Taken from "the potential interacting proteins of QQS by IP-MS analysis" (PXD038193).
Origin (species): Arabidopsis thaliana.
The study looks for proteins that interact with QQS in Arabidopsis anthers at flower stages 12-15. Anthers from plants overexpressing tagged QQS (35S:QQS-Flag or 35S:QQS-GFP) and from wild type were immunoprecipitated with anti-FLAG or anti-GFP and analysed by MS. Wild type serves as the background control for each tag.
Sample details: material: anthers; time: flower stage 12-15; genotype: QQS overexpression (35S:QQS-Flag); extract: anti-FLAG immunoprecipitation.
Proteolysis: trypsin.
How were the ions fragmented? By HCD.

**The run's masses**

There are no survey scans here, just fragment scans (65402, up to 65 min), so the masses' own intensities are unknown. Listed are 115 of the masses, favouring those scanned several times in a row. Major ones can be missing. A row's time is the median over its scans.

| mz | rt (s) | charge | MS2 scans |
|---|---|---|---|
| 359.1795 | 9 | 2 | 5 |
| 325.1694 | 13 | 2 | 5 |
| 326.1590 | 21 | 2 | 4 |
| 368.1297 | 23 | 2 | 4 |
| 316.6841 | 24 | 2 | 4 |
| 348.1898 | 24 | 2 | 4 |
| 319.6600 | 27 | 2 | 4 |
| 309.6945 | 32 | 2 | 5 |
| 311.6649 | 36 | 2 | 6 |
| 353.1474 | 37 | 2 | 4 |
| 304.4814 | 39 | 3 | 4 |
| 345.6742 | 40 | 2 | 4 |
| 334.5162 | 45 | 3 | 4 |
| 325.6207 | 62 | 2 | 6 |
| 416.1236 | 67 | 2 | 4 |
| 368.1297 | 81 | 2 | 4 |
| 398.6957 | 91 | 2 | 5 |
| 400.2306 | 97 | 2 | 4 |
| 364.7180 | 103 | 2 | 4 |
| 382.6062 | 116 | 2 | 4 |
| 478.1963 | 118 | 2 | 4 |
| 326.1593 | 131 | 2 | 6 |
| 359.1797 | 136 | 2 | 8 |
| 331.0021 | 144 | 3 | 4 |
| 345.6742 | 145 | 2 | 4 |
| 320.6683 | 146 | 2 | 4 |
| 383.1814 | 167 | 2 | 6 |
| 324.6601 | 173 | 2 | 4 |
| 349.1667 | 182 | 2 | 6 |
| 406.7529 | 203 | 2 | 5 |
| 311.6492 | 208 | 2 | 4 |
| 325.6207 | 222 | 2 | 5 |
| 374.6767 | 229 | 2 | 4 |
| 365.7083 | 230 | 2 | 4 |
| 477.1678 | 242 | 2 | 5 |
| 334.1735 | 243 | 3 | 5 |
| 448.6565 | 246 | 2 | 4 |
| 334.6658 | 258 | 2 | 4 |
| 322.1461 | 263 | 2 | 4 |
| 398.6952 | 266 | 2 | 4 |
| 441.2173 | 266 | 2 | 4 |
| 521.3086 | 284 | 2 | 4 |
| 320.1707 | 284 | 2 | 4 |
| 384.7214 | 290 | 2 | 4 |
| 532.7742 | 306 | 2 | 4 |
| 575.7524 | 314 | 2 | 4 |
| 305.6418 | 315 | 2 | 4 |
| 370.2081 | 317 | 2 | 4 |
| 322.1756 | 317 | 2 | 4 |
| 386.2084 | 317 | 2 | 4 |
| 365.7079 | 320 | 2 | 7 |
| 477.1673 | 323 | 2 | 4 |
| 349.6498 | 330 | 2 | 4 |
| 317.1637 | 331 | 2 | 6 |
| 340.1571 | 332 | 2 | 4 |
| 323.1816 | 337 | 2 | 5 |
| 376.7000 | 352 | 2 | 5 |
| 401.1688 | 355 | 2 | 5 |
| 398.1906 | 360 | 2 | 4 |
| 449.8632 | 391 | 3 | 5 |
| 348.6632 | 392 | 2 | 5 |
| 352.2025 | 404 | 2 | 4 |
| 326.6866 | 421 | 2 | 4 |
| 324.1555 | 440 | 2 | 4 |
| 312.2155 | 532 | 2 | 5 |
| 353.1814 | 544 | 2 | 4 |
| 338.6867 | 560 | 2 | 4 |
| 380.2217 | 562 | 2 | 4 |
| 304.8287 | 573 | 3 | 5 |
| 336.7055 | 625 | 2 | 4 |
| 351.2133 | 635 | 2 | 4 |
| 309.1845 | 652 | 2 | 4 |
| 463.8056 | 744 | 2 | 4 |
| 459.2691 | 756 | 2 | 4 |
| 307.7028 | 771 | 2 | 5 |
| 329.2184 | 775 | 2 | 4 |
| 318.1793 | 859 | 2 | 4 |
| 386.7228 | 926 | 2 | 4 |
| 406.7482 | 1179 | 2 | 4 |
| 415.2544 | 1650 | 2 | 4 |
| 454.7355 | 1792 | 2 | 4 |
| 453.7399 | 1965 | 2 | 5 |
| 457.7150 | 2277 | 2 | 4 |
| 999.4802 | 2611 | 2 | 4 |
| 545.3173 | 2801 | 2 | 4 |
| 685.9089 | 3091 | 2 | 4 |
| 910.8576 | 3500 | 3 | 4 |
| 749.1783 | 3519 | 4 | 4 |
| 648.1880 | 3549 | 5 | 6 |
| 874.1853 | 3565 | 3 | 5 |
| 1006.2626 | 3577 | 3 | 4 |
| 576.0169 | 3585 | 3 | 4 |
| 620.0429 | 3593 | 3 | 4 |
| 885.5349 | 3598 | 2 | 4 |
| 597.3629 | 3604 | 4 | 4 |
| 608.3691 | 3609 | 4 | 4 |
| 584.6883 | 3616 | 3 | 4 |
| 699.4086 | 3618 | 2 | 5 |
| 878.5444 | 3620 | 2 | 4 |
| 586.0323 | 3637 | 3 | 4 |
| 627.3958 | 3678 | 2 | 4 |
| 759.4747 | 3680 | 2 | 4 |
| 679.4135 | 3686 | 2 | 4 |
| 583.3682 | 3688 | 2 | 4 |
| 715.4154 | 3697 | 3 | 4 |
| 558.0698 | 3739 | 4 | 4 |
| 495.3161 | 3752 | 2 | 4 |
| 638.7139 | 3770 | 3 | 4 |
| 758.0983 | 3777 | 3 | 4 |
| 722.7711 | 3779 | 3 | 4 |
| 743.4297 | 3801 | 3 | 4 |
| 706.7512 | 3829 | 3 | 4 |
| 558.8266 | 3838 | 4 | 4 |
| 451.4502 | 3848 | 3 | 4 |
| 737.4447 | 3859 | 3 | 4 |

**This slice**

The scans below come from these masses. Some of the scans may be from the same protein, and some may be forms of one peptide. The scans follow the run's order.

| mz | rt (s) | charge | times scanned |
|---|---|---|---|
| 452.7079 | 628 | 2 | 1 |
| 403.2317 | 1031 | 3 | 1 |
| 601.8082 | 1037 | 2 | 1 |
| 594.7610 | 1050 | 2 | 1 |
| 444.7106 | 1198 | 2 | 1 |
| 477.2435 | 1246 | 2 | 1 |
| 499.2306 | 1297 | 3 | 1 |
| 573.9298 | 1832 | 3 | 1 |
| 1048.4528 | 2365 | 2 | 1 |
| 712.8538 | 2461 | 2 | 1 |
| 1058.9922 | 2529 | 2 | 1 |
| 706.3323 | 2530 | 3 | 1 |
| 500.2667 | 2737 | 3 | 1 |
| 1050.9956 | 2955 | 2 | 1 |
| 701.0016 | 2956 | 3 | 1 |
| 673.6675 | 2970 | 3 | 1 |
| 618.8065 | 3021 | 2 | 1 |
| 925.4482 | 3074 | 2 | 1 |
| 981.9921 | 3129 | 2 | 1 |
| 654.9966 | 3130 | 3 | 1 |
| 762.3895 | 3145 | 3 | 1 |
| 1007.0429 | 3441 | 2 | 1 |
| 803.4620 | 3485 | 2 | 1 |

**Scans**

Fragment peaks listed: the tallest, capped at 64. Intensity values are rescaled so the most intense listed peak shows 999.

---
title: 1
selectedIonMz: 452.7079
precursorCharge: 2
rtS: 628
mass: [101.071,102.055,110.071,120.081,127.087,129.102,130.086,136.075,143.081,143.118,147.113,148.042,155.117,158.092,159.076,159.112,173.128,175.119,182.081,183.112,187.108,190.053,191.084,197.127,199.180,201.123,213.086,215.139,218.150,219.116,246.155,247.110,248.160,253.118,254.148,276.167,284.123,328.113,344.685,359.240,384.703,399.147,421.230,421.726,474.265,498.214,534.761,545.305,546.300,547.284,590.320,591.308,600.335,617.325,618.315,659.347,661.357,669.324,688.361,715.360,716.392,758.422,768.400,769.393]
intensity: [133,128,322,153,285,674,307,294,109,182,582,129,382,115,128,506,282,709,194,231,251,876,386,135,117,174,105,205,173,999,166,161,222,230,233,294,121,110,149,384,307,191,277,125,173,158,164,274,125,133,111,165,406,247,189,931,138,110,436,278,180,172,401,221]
Peak annotations: 190.053 -> b1 | 129.102 -> y1-H2O | 147.113 -> y1 | 600.335 -> y6 | 130.086 -> y1-NH3 | 715.360 -> y7 | 201.123 -> y2-NH3 | 218.150 -> y2
Candidate: (ac)-M(ox)DPDAVAK - 99%
Probably co-isolated: M(ox)VNADLAR (2+), giving 175.119 -> y1 | 246.155 -> y2 | 247.110 -> b2 | 359.240 -> y3 | 474.265 -> y4 | 545.305 -> y5 | 659.347 -> y6

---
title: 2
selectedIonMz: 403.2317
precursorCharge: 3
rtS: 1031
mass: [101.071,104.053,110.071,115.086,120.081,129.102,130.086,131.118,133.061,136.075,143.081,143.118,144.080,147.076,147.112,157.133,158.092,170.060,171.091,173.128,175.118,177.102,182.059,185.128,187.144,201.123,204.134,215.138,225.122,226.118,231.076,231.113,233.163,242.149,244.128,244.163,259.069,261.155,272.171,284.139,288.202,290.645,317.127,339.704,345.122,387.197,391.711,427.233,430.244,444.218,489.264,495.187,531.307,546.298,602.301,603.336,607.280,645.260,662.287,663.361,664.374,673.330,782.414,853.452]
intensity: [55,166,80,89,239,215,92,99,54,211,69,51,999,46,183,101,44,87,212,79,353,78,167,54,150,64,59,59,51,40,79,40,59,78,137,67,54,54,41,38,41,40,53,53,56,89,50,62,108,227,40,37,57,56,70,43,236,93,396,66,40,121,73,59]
Peak annotations: 129.102 -> y1-H2O | 147.112 -> y1 | 130.086 -> y1-NH3 | 110.071 -> imm. H | 242.149 -> b2 | 782.414 -> y7 | 427.233 -> y8²⁺ | 853.452 -> y8 | 101.071 -> imm. Q | 225.122 -> b2-NH3 | 391.711 -> y7²⁺
Candidate: LQLAGEQHALK - 70%

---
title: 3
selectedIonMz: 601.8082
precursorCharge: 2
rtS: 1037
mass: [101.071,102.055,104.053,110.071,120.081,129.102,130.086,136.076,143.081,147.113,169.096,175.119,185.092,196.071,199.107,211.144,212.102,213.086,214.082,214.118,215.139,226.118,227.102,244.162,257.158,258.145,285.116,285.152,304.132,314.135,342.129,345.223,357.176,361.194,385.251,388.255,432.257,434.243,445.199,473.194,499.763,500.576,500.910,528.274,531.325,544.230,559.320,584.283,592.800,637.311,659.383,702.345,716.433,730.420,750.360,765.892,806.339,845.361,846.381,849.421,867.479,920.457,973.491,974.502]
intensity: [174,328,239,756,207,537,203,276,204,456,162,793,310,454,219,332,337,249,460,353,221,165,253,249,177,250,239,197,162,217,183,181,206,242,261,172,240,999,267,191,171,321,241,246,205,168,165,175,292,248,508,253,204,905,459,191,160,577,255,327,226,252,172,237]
Peak annotations: 434.243 -> y8²⁺ | 730.420 -> y7 | 175.119 -> y1 | 110.071 -> imm. H | 659.383 -> y6 | 592.800 -> parent-H2O²⁺ | 445.199 -> a4 | 258.145 -> internal VGT | 528.274 -> y10²⁺ | 432.257 -> y4 | 104.053 -> imm. M | 867.479 -> y8 | 120.081 -> imm. F | 531.325 -> y5 | 473.194 -> b4 | 257.158 -> y2-NH3 | 101.071 -> imm. Q | 499.763 -> y9²⁺ | 544.230 -> b5
Candidate: FGMHAQVGTVR - 99%

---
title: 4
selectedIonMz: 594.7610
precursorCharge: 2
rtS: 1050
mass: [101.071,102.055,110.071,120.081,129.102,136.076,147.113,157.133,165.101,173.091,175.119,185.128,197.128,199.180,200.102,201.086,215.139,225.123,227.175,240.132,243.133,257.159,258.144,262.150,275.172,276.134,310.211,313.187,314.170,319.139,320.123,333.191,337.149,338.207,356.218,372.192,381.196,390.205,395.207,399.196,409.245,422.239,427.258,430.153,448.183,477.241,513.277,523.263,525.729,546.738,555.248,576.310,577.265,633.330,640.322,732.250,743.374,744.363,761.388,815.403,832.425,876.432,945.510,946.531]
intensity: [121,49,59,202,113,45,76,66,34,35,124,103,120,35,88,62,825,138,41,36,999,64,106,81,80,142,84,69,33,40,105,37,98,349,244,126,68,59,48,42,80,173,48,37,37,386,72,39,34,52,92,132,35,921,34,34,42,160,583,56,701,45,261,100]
Peak annotations: none made
Candidate: unassigned

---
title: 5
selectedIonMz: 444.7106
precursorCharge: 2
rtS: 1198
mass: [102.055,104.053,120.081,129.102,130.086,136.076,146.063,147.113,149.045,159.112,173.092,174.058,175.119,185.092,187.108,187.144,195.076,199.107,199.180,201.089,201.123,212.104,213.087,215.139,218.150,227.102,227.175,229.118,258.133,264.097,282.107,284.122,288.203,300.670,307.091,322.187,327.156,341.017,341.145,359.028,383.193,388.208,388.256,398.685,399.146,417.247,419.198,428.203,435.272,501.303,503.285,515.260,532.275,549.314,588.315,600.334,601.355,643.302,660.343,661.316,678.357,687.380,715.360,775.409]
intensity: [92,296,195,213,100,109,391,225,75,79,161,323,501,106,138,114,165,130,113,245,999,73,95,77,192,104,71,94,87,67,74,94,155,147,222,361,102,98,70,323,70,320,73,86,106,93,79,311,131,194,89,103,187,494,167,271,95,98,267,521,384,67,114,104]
Relative to scan 1, this peptide measures about 15.99 Da lighter. Shared peaks include that scan's y1, y2, y6 and y7. Shifted by that mass: that scan's b1 to 174.058.
Peak annotations: 201.123 -> y2-NH3 | 146.063 -> a1 | 174.058 -> b1 | 104.053 -> imm. M | 600.334 -> y6 | 147.113 -> y1 | 129.102 -> y1-H2O | 218.150 -> y2 | 300.670 -> y6²⁺ | 715.360 -> y7 | 130.086 -> y1-NH3 | 284.122 -> internal PDA | 503.285 -> y5 | 388.256 -> y4 | 383.193 -> internal PDAV
Candidate: (ac)-MDPDAVAK - 99%

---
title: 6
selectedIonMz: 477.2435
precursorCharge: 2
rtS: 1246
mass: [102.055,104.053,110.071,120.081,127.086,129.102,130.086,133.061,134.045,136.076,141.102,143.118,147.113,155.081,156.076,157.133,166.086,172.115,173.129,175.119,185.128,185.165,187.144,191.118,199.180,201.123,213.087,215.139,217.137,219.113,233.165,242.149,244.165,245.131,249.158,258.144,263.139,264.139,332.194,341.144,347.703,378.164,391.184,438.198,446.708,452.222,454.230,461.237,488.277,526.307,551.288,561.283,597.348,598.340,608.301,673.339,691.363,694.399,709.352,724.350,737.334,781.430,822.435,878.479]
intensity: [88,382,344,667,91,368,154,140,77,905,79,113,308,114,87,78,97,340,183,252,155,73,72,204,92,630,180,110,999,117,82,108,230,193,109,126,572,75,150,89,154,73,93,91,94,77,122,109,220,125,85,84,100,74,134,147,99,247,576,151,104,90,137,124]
Peak annotations: 217.137 -> a2 | 120.081 -> imm. F | 709.352 -> y6 | 104.053 -> imm. M | 129.102 -> y1-H2O | 147.113 -> y1 | 245.131 -> b2 | 130.086 -> y1-NH3 | 332.194 -> y3 | 822.435 -> y7 | 608.301 -> y5 | 258.144 -> y2-NH3 | 461.237 -> y4 | 102.055 -> imm. E | 378.164 -> internal TFE
Candidate: MLTFEGQK - 99%

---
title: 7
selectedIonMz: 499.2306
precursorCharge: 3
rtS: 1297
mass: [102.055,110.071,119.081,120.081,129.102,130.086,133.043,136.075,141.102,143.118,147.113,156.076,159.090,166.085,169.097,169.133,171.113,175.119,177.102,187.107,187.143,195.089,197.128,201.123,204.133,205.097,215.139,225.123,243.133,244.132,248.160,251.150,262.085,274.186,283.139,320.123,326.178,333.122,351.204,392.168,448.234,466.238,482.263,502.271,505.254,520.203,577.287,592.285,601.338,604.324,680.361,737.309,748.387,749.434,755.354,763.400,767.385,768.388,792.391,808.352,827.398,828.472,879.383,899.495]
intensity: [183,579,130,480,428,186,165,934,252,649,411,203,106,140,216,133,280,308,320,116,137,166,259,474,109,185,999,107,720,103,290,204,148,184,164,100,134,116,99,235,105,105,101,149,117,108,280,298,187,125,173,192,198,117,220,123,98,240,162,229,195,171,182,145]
Peak annotations: 215.139 -> a2 | 243.133 -> b2 | 110.071 -> imm. H | 577.287 -> y6 | 808.352 -> y8 | 156.076 -> y1 | 737.309 -> y7 | 102.055 -> imm. E | 879.383 -> y9 | 195.089 -> y2-H2O | 133.043 -> imm. C(cam) | 326.178 -> y3 | 333.122 -> internal TC(cam)A | 225.123 -> b2-H2O
Candidate: IEITC(cam)AAC(cam)GGHLGH - 99%

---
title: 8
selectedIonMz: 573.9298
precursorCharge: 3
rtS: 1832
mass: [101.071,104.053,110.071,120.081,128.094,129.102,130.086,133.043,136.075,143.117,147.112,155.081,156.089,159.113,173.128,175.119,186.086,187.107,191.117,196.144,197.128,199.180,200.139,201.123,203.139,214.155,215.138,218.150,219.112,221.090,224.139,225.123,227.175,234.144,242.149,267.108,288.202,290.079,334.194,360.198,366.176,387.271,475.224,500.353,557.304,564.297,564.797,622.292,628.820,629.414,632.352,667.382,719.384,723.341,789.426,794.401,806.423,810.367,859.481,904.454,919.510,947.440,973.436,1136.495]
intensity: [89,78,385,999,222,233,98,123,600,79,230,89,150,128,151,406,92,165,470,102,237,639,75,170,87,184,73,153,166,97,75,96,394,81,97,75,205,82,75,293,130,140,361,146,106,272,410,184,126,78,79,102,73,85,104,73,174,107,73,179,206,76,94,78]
Peak annotations: 120.081 -> imm. F | 136.075 -> imm. Y | 191.117 -> a2 | 175.119 -> y1 | 110.071 -> imm. H | 475.224 -> y4 | 360.198 -> y3 | 622.292 -> y5 | 219.112 -> b2 | 366.176 -> internal VEH | 810.367 -> y7 | 973.436 -> y8 | 723.341 -> y6 | 1136.495 -> y9
Candidate: AFVEHYYSTFDANR - 99%

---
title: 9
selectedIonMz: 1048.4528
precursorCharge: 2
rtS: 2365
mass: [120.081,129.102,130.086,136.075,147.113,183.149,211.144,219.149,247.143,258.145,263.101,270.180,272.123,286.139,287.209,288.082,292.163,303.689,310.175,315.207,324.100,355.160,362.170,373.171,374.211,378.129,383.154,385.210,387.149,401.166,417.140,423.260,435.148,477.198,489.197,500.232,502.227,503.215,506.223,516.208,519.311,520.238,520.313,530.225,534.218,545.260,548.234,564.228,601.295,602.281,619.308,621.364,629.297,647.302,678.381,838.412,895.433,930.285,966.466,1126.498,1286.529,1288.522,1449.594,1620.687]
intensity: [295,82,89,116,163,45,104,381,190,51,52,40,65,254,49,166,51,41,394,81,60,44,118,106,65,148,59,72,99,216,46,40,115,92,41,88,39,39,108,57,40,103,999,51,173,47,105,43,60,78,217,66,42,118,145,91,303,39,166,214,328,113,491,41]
Peak annotations: 520.313 -> y4 | 1449.594 -> y12 | 310.175 -> y2 | 219.149 -> a2 | 1286.529 -> y11 | 895.433 -> y8 | 120.081 -> imm. F | 286.139 -> internal DGI | 619.308 -> a6 | 401.166 -> internal DDGI | 1126.498 -> y10 | 247.143 -> b2 | 534.218 -> b5 | 966.466 -> y9 | 288.082 -> internal DDG | 147.113 -> y1 | 378.129 -> internal FDD | 678.381 -> y6 | 362.170 -> b3 | 647.302 -> b6 | 136.075 -> imm. Y | 435.148 -> internal FDDG | 506.223 -> a5 | 211.144 -> internal PL | 477.198 -> b4 | 838.412 -> y7 | 130.086 -> y1-NH3 | 129.102 -> y1-H2O | 621.364 -> y5 | 324.100 -> internal YC(cam) | 516.208 -> b5-H2O | 263.101 -> internal FD | 292.163 -> y2-H2O | 183.149 -> internal PL-CO | 629.297 -> b6-H2O | 423.260 -> y3
Candidate: VFDDGIYC(cam)C(cam)AGC(cam)GTPLYK - 99%

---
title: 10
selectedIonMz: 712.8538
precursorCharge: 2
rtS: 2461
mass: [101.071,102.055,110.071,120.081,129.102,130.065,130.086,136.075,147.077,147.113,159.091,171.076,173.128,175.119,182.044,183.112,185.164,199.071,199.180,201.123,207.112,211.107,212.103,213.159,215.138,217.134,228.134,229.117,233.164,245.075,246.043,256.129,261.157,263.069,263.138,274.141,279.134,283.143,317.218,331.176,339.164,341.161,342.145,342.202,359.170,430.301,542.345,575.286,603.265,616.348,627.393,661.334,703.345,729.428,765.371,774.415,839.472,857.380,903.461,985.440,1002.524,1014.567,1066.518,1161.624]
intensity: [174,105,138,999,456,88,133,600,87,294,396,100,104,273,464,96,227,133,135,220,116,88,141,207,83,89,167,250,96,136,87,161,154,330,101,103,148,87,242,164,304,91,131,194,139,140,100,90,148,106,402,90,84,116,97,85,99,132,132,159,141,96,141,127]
Peak annotations: 120.081 -> imm. F | 136.075 -> imm. Y | 175.119 -> y1 | 1002.524 -> y8-CH4SO | 212.103 -> b2 | 1066.518 -> y8 | 359.170 -> b3 | 903.461 -> y7 | 342.145 -> b3-NH3 | 102.055 -> imm. E | 341.161 -> b3-H2O | 661.334 -> y5 | 774.415 -> y6
Candidate: NPFYEIEM(ox)PIR - 85%

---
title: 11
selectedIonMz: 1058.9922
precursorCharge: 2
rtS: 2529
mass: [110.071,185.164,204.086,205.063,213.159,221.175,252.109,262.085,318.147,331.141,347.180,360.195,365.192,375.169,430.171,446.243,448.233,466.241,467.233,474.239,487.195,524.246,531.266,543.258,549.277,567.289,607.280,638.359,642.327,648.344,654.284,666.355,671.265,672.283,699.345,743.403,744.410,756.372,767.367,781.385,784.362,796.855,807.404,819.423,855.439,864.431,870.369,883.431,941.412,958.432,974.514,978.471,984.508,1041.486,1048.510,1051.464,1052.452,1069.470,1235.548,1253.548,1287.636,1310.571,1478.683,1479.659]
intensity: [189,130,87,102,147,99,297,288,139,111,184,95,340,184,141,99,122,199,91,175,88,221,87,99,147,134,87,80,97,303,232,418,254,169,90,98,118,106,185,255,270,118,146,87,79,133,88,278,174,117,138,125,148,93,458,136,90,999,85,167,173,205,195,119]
Peak annotations: 1069.470 -> b9 | 1048.510 -> y11 | 666.355 -> b6 | 365.192 -> b3 | 648.344 -> b6-H2O | 252.109 -> b2 | 262.085 -> internal GGM(ox) | 781.385 -> b7 | 1310.571 -> b12 | 466.241 -> b4 | 1478.683 -> b14 | 110.071 -> imm. H | 347.180 -> b3-H2O | 375.169 -> internal GGM(ox)L | 941.412 -> b8 | 1253.548 -> b11 | 984.508 -> y11-CH4SO | 213.159 -> internal LV | 549.277 -> b5-H2O | 807.404 -> y8 | 430.171 -> internal PAGGM(ox) | 318.147 -> internal GM(ox)L | 1051.464 -> b9-H2O | 567.289 -> b5 | 864.431 -> y9 | 185.164 -> internal LV-CO | 448.233 -> b4-H2O | 796.855 -> b16²⁺ | 205.063 -> internal GM(ox) | 543.258 -> internal PAGGM(ox)L | 743.403 -> y8-CH4SO | 360.195 -> internal M(ox)LV | 1052.452 -> b9-NH3 | 870.369 -> b17²⁺ | 1235.548 -> b11-H2O | 638.359 -> a6
Candidate: HNITTVDC(cam)QPSGPAGGM(ox)LVF - 99%

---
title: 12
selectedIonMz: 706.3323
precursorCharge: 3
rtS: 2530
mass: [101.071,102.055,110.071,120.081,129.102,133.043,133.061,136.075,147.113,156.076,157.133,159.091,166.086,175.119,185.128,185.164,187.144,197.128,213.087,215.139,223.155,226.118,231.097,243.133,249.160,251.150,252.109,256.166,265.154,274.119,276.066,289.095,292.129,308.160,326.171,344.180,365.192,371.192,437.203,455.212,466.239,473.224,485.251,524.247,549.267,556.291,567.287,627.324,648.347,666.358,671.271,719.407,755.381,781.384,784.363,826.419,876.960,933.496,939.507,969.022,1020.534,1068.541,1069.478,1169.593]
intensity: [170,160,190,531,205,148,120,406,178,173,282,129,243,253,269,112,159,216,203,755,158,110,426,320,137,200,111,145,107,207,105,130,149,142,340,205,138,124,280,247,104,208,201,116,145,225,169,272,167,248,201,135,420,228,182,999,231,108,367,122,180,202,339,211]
Same neutral mass as scan 11, at another charge and at about the same time. Shared peaks include that scan's b2, b3, b4, b5, b6, b7 and b9.
Peak annotations: 120.081 -> imm. F | 1069.478 -> b9 | 666.358 -> b6 | 166.086 -> y1 | 781.384 -> b7 | 110.071 -> imm. H | 101.071 -> imm. Q | 567.287 -> b5 | 648.347 -> b6-H2O | 133.043 -> imm. C(cam) | 365.192 -> b3 | 252.109 -> b2 | 265.154 -> y2 | 466.239 -> b4
Candidate: HNITTVDC(cam)QPSGPAGGM(ox)LVF - 90%

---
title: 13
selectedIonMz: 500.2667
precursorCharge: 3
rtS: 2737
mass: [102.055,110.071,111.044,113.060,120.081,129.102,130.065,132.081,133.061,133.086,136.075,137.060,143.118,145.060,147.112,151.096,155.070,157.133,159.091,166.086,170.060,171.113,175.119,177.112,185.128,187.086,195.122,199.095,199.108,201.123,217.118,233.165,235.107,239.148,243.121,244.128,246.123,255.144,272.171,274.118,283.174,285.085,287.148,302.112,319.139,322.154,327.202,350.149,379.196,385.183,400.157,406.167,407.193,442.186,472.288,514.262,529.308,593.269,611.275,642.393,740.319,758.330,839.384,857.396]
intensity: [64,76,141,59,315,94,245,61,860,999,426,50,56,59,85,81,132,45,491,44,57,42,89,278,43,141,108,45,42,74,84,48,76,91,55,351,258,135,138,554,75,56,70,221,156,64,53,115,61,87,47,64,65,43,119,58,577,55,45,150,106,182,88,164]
Peak annotations: 529.308 -> y5 | 758.330 -> b6 | 857.396 -> b7 | 642.393 -> y6 | 272.171 -> y2 | 255.144 -> y2-NH3 | 472.288 -> y4 | 740.319 -> b6-H2O | 175.119 -> y1 | 839.384 -> b7-H2O | 102.055 -> a1 | 514.262 -> b4 | 611.275 -> b5-H2O
Candidate: EDLRDEVLGSIPR - 99%

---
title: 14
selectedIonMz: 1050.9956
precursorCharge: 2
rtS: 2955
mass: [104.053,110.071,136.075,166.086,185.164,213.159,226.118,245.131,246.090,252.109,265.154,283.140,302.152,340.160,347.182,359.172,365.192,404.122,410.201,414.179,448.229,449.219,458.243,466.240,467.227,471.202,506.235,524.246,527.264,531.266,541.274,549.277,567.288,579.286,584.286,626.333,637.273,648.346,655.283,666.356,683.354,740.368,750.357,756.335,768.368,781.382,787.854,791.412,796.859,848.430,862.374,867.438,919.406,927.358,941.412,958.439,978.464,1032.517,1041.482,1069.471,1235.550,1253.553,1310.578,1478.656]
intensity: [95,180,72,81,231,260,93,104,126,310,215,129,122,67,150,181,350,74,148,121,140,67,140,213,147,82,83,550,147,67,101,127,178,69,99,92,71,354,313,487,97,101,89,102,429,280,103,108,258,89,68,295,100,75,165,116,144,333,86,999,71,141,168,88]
Compared with scan 11, the neutral mass is about 15.99 Da lighter. Recurring here: that scan's b6, b7, b8, b9, b11, b12, b14 and b16²⁺. Moved by the same mass, divided by the ion's charge: scan 11's b17²⁺ to 862.374, y8 to 791.412, y9 to 848.430, y11 to 1032.517.
Peak annotations: 1069.471 -> b9 | 666.356 -> b6 | 648.346 -> b6-H2O | 365.192 -> b3 | 1032.517 -> y11 | 252.109 -> b2 | 781.382 -> b7 | 213.159 -> internal LV | 796.859 -> b16²⁺ | 185.164 -> internal LV-CO | 265.154 -> y2 | 466.240 -> b4 | 359.172 -> internal GGML | 110.071 -> imm. H | 567.288 -> b5 | 1310.578 -> b12 | 941.412 -> b8 | 347.182 -> b3-H2O | 410.201 -> internal PSGPA | 527.264 -> internal PAGGML | 467.227 -> internal PSGPAG | 1253.553 -> b11 | 448.229 -> b4-H2O | 283.140 -> internal GPAG | 549.277 -> b5-H2O | 246.090 -> internal GGM | 302.152 -> internal GML | 414.179 -> internal PAGGM | 791.412 -> y8 | 245.131 -> internal ML | 787.854 -> b16-H2O²⁺ | 104.053 -> imm. M | 226.118 -> internal QP | 848.430 -> y9 | 1478.656 -> b14 | 1041.482 -> a9 | 166.086 -> y1 | 404.122 -> internal DC(cam)Q | 1235.550 -> b11-H2O | 862.374 -> b17²⁺
Candidate: HNITTVDC(cam)QPSGPAGGMLVF - 99%

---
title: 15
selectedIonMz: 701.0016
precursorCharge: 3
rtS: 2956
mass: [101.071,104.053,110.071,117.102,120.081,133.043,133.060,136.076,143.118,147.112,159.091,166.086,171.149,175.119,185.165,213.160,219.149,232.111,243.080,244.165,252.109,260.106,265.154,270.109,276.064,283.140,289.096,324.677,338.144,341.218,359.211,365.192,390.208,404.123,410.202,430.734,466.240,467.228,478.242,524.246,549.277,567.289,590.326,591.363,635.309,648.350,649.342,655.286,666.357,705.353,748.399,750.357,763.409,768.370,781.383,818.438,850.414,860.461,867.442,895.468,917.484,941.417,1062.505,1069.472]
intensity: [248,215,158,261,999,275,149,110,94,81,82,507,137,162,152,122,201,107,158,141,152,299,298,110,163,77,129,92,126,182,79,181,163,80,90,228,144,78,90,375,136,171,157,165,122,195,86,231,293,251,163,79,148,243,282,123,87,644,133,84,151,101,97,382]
Same neutral mass as scan 14, at another charge and at about the same time. Shared peaks include that scan's b4, b5, b6, b7, b8, b9, y1 and y2.
Peak annotations: 120.081 -> imm. F | 166.086 -> y1 | 1069.472 -> b9 | 265.154 -> y2 | 666.357 -> b6 | 781.383 -> b7 | 133.043 -> imm. C(cam) | 101.071 -> imm. Q | 104.053 -> imm. M | 648.350 -> b6-H2O | 365.192 -> b3 | 567.289 -> b5 | 110.071 -> imm. H | 252.109 -> b2 | 466.240 -> b4 | 549.277 -> b5-H2O | 941.417 -> b8 | 324.677 -> b6-H2O²⁺ | 410.202 -> internal PSGPA | 404.123 -> internal DC(cam)Q | 283.140 -> internal GPAG
Candidate: HNITTVDC(cam)QPSGPAGGMLVF - 99%

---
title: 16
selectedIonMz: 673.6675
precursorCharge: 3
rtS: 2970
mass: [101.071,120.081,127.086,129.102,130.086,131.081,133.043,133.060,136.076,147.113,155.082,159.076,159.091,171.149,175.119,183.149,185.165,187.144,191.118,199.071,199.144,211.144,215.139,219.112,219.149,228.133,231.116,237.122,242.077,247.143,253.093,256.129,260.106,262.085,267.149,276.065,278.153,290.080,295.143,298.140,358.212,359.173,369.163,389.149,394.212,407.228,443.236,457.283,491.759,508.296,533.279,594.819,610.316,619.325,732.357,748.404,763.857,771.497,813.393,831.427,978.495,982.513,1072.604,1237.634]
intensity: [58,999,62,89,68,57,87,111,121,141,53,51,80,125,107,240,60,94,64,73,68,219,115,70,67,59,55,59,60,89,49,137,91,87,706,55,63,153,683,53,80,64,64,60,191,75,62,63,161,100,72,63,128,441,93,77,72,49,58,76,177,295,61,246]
Peak annotations: 120.081 -> imm. F | 267.149 -> a2 | 295.143 -> b2 | 619.325 -> y11²⁺ | 982.513 -> y8 | 1237.634 -> y11 | 394.212 -> b3 | 491.759 -> y8²⁺ | 290.080 -> internal C(cam)E | 256.129 -> internal PGT | 610.316 -> y11-H2O²⁺ | 171.149 -> internal VV-CO | 175.119 -> y1 | 260.106 -> internal VC(cam) | 247.143 -> internal FV | 262.085 -> internal C(cam)E-CO | 133.043 -> imm. C(cam) | 748.404 -> y6 | 533.279 -> y9-H2O²⁺ | 763.857 -> y13²⁺ | 199.144 -> internal VV | 219.149 -> internal FV-CO | 359.173 -> internal VVC(cam) | 443.236 -> y7²⁺ | 127.086 -> internal PG-CO | 389.149 -> internal VC(cam)E | 813.393 -> y14²⁺ | 131.081 -> internal GT-CO | 155.082 -> internal PG | 159.076 -> internal GT
Candidate: FFVVC(cam)EPGTPHMESLLR - 99%

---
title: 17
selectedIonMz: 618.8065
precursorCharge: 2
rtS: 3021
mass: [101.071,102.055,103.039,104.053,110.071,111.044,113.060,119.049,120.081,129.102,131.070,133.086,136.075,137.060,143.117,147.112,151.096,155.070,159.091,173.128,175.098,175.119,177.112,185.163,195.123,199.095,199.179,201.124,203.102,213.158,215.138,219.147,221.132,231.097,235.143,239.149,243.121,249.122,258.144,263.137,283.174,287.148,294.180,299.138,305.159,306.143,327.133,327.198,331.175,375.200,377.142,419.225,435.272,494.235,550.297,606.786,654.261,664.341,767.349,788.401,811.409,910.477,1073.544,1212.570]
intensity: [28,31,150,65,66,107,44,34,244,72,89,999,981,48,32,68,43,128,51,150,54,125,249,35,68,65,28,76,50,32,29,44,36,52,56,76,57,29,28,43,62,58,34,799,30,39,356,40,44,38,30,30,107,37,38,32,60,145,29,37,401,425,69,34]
Peak annotations: 136.075 -> imm. Y | 299.138 -> a2 | 910.477 -> y7 | 811.409 -> y6 | 327.133 -> b2 | 120.081 -> imm. F | 664.341 -> y5 | 175.119 -> y1 | 435.272 -> y3 | 1073.544 -> y8 | 235.143 -> internal YV-CO | 263.137 -> internal YV | 550.297 -> y4 | 305.159 -> y2-NH3 | 377.142 -> internal FND
Candidate: YYVFNDIFR - 99%

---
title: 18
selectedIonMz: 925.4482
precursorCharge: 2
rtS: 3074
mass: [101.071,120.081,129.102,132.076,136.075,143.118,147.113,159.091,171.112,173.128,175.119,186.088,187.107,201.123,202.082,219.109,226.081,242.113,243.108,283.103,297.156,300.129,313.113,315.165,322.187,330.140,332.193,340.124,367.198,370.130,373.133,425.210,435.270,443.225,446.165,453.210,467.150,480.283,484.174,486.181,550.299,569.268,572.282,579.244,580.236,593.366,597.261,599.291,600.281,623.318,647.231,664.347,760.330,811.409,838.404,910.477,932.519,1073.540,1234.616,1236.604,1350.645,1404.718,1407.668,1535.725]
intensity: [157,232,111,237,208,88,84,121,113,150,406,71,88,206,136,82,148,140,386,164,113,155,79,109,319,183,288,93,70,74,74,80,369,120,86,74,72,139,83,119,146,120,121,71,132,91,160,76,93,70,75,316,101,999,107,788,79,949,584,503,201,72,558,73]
Compared with scan 17, this peptide measures about 613.28 Da heavier. Recurring here: that scan's y1, y3, y4, y5, y6, y7 and y8.
Peak annotations: 811.409 -> y6 | 1073.540 -> y8 | 910.477 -> y7 | 1407.668 -> y11 | 1236.604 -> y9 | 175.119 -> y1 | 243.108 -> internal NQ | 435.270 -> y3 | 322.187 -> y2 | 664.347 -> y5 | 120.081 -> imm. F | 136.075 -> imm. Y | 201.123 -> b2 | 1350.645 -> y10 | 330.140 -> internal SNQ | 597.261 -> b6-NH3 | 101.071 -> imm. Q | 300.129 -> internal NQG | 173.128 -> a2 | 550.299 -> y4 | 202.082 -> internal SN | 443.225 -> b4 | 297.156 -> b3-H2O | 315.165 -> b3 | 760.330 -> b7-NH3 | 425.210 -> b4-H2O | 1535.725 -> y12 | 186.088 -> internal QG
Candidate: ISNQGNYYVFNDIFR - 99%

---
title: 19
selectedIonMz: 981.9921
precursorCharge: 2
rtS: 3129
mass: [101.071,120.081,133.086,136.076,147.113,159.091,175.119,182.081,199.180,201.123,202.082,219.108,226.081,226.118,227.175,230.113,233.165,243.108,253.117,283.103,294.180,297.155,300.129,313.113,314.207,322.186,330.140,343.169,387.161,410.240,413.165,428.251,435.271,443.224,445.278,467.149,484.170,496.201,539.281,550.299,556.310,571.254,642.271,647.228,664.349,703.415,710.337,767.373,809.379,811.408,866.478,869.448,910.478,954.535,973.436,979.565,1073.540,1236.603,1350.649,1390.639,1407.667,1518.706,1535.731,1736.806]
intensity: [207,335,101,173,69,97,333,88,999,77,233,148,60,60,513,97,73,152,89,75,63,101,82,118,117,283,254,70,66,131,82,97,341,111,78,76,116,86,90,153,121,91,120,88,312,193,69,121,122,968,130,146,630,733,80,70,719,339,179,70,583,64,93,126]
Compared with scan 18, the neutral mass is about 113.09 Da heavier. Shared peaks include that scan's y4, y6, y7, y8, y9, y10, y11 and y12. Moved by the same mass: scan 18's b2 to 314.207 (b3 here), b3 to 428.251 (b4 here), b4 to 556.310 (b5 here).
Peak annotations: 199.180 -> a2 | 811.408 -> y6 | 1073.540 -> y8 | 910.478 -> y7 | 1407.667 -> y11 | 227.175 -> b2 | 435.271 -> y3 | 1236.603 -> y9 | 120.081 -> imm. F | 175.119 -> y1 | 322.186 -> y2 | 330.140 -> internal SNQ | 202.082 -> internal SN | 101.071 -> imm. Q | 1350.649 -> y10 | 136.076 -> imm. Y | 550.299 -> y4 | 243.108 -> internal NQ | 410.240 -> b4-H2O | 1736.806 -> y14 | 556.310 -> b5 | 314.207 -> b3 | 443.224 -> internal ISNQ | 428.251 -> b4 | 1535.731 -> y12 | 539.281 -> b5-NH3 | 300.129 -> internal NQG | 201.123 -> internal IS | 1390.639 -> y11-NH3 | 387.161 -> internal SNQG | 1518.706 -> y12-NH3
Candidate: LISNQGNYYVFNDIFR - 99%

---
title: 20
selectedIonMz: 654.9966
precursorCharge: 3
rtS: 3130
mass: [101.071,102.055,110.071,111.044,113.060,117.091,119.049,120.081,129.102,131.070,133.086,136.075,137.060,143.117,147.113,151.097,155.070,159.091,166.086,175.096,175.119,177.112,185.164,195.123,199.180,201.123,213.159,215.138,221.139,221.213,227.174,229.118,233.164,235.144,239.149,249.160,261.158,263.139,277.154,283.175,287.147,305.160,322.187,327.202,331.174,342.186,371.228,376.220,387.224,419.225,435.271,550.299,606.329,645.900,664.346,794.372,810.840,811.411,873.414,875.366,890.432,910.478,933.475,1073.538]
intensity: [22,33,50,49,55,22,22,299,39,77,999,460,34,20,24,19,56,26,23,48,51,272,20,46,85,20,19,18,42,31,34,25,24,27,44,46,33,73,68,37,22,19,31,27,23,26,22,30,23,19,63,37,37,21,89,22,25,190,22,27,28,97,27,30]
Same neutral mass as scan 19, at another charge and at about the same time. Shared peaks include that scan's b2, y1, y2, y3, y4, y6, y7 and y8.
Peak annotations: 136.075 -> imm. Y | 120.081 -> imm. F | 811.411 -> y6 | 910.478 -> y7 | 664.346 -> y5 | 199.180 -> a2 | 435.271 -> y3 | 175.119 -> y1 | 550.299 -> y4 | 227.174 -> b2 | 322.187 -> y2 | 1073.538 -> y8 | 890.432 -> b8 | 794.372 -> y6-NH3 | 101.071 -> imm. Q | 873.414 -> b8-NH3 | 305.160 -> y2-NH3
Candidate: LISNQGNYYVFNDIFR - 99%

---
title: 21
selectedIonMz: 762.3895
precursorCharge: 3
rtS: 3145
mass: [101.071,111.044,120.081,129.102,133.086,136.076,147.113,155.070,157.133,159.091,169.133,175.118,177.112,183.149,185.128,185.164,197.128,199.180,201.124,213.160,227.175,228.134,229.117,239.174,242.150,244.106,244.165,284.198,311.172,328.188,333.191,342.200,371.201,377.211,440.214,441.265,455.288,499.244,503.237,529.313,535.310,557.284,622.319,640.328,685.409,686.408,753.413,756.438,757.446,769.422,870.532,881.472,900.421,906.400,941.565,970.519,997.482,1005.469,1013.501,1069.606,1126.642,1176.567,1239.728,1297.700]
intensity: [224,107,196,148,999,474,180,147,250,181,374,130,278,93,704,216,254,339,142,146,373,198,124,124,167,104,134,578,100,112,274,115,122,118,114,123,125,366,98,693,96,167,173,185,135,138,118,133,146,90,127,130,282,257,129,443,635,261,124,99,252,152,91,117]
Peak annotations: 136.076 -> imm. Y | 169.133 -> a2 | 900.421 -> y7 | 197.128 -> b2 | 101.071 -> imm. Q | 640.328 -> b6 | 159.091 -> imm. W | 147.113 -> y1 | 622.319 -> b6-H2O | 557.284 -> y4 | 1176.567 -> y9 | 129.102 -> y1-H2O | 881.472 -> b8 | 1013.501 -> y8 | 371.201 -> y3 | 753.413 -> b7 | 440.214 -> b4 | 311.172 -> b3
Candidate: PVNESIIQVQYIDEVWSHK picked at isotope +1 - 90%

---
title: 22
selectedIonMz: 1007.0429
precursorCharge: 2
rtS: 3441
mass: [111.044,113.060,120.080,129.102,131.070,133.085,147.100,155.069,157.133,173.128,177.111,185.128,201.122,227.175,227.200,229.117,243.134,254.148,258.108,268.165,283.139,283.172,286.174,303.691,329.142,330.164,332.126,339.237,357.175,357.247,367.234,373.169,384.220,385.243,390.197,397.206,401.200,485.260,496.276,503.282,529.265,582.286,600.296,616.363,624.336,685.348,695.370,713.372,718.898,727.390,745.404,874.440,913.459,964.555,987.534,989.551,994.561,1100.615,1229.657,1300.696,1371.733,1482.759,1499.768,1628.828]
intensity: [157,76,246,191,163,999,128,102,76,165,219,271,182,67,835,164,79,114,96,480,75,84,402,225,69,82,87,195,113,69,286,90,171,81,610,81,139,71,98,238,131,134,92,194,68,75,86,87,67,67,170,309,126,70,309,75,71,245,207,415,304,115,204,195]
Peak annotations: 390.197 -> y3 | 268.165 -> b3-H2O | 1300.696 -> y11 | 286.174 -> b3 | 987.534 -> y8 | 874.440 -> y7 | 1371.733 -> y12 | 367.234 -> b4-H2O | 185.128 -> b2 | 1100.615 -> y9 | 503.282 -> y4 | 1229.657 -> y10 | 1628.828 -> y14 | 616.363 -> y5 | 129.102 -> y1-H2O | 201.122 -> internal TV | 745.404 -> y6 | 173.128 -> internal TV-CO | 229.117 -> internal VE | 401.200 -> internal ATVE | 913.459 -> b9 | 1482.759 -> y13-NH3 | 357.175 -> internal VEQ | 496.276 -> b5-H2O | 258.108 -> internal EQ | 373.169 -> y3-NH3 | 713.372 -> b7 | 695.370 -> b7-H2O | 330.164 -> internal TVE | 385.243 -> b4 | 243.134 -> internal EL | 157.133 -> a2 | 485.260 -> internal ELIE | 357.247 -> a4 | 329.142 -> internal EQA | 624.336 -> b6-H2O | 227.175 -> internal LI | 727.390 -> y6-H2O
Candidate: IATVEQAAELIEELINEK - 99%

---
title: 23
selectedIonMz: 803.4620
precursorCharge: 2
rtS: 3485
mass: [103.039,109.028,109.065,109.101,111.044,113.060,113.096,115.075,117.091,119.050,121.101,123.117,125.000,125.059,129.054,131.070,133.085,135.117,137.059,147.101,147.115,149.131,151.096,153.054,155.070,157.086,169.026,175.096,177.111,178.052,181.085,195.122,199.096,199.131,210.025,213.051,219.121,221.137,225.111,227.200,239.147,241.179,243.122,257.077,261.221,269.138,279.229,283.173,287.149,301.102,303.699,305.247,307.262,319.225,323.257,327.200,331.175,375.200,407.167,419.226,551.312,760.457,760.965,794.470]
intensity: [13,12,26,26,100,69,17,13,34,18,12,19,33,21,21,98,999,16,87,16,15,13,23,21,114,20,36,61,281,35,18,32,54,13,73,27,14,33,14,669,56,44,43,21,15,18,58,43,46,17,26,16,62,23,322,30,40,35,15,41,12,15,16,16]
Peak annotations: none made
Candidate: unidentified

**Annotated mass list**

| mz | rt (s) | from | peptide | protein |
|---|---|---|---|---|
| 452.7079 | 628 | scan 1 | (ac)-M(ox)DPDAVAK | NTF2A |
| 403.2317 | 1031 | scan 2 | LQLAGEQHALK (uncertain) | NTF2A, if the peptide is right |
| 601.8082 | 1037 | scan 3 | FGMHAQVGTVR | CHLI1 (or a close relative) |
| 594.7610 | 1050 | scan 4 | unknown | - |
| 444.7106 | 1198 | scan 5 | (ac)-MDPDAVAK | NTF2A |
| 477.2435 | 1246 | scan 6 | MLTFEGQK | NTF2A (or a close relative) |
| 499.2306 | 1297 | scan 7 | IEITC(cam)AAC(cam)GGHLGH | MSRB2 |
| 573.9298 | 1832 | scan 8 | AFVEHYYSTFDANR | NTF2A |
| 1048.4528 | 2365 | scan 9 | VFDDGIYC(cam)C(cam)AGC(cam)GTPLYK | MSRB2 |
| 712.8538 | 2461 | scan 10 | NPFYEIEM(ox)PIR | TRAPPC4 |
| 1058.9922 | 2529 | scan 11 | HNITTVDC(cam)QPSGPAGGM(ox)LVF | NTF2A |
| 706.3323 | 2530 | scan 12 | HNITTVDC(cam)QPSGPAGGM(ox)LVF | NTF2A |
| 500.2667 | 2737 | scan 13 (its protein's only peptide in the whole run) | EDLRDEVLGSIPR | NFYC9 (rests on one peptide) |
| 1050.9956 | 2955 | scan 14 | HNITTVDC(cam)QPSGPAGGMLVF | NTF2A |
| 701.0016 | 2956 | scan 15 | HNITTVDC(cam)QPSGPAGGMLVF | NTF2A |
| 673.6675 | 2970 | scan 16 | FFVVC(cam)EPGTPHMESLLR | TRAPPC4 |
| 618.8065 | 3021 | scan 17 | YYVFNDIFR | NTF2A |
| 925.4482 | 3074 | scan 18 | ISNQGNYYVFNDIFR | NTF2A |
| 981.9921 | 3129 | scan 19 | LISNQGNYYVFNDIFR | NTF2A |
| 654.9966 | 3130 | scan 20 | LISNQGNYYVFNDIFR | NTF2A |
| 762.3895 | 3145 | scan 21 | PVNESIIQVQYIDEVWSHK picked at isotope +1 | - |
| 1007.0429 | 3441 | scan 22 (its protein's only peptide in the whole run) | IATVEQAAELIEELINEK | ACP1 (rests on one peptide) |
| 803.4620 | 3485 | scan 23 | unknown | - |

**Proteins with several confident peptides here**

- Scans 1, 5, 6, 8, 11, 12, 14, 15, 17, 18, 19 and 20: 7 peptides of Nuclear transport factor 2A (NTF2A, Q9FZK4). These scans cover residues 1-22, 34-41, 62-81 and 103-118 of its 122 residues. 1 of the peptides could also come from a close relative. Scan 2 may belong here too.
- Scans 7 and 9: 2 peptides of Peptide methionine sulfoxide reductase B2, chloroplastic (MSRB2, Q9C5C8). These scans cover residues 108-125 and 158-171 of its 202 residues.
- Scans 10 and 16: 2 peptides of Trafficking protein particle complex subunit (TRAPPC4, Q9LZ97). These scans cover residues 80-96 and 109-119 of its 141 residues.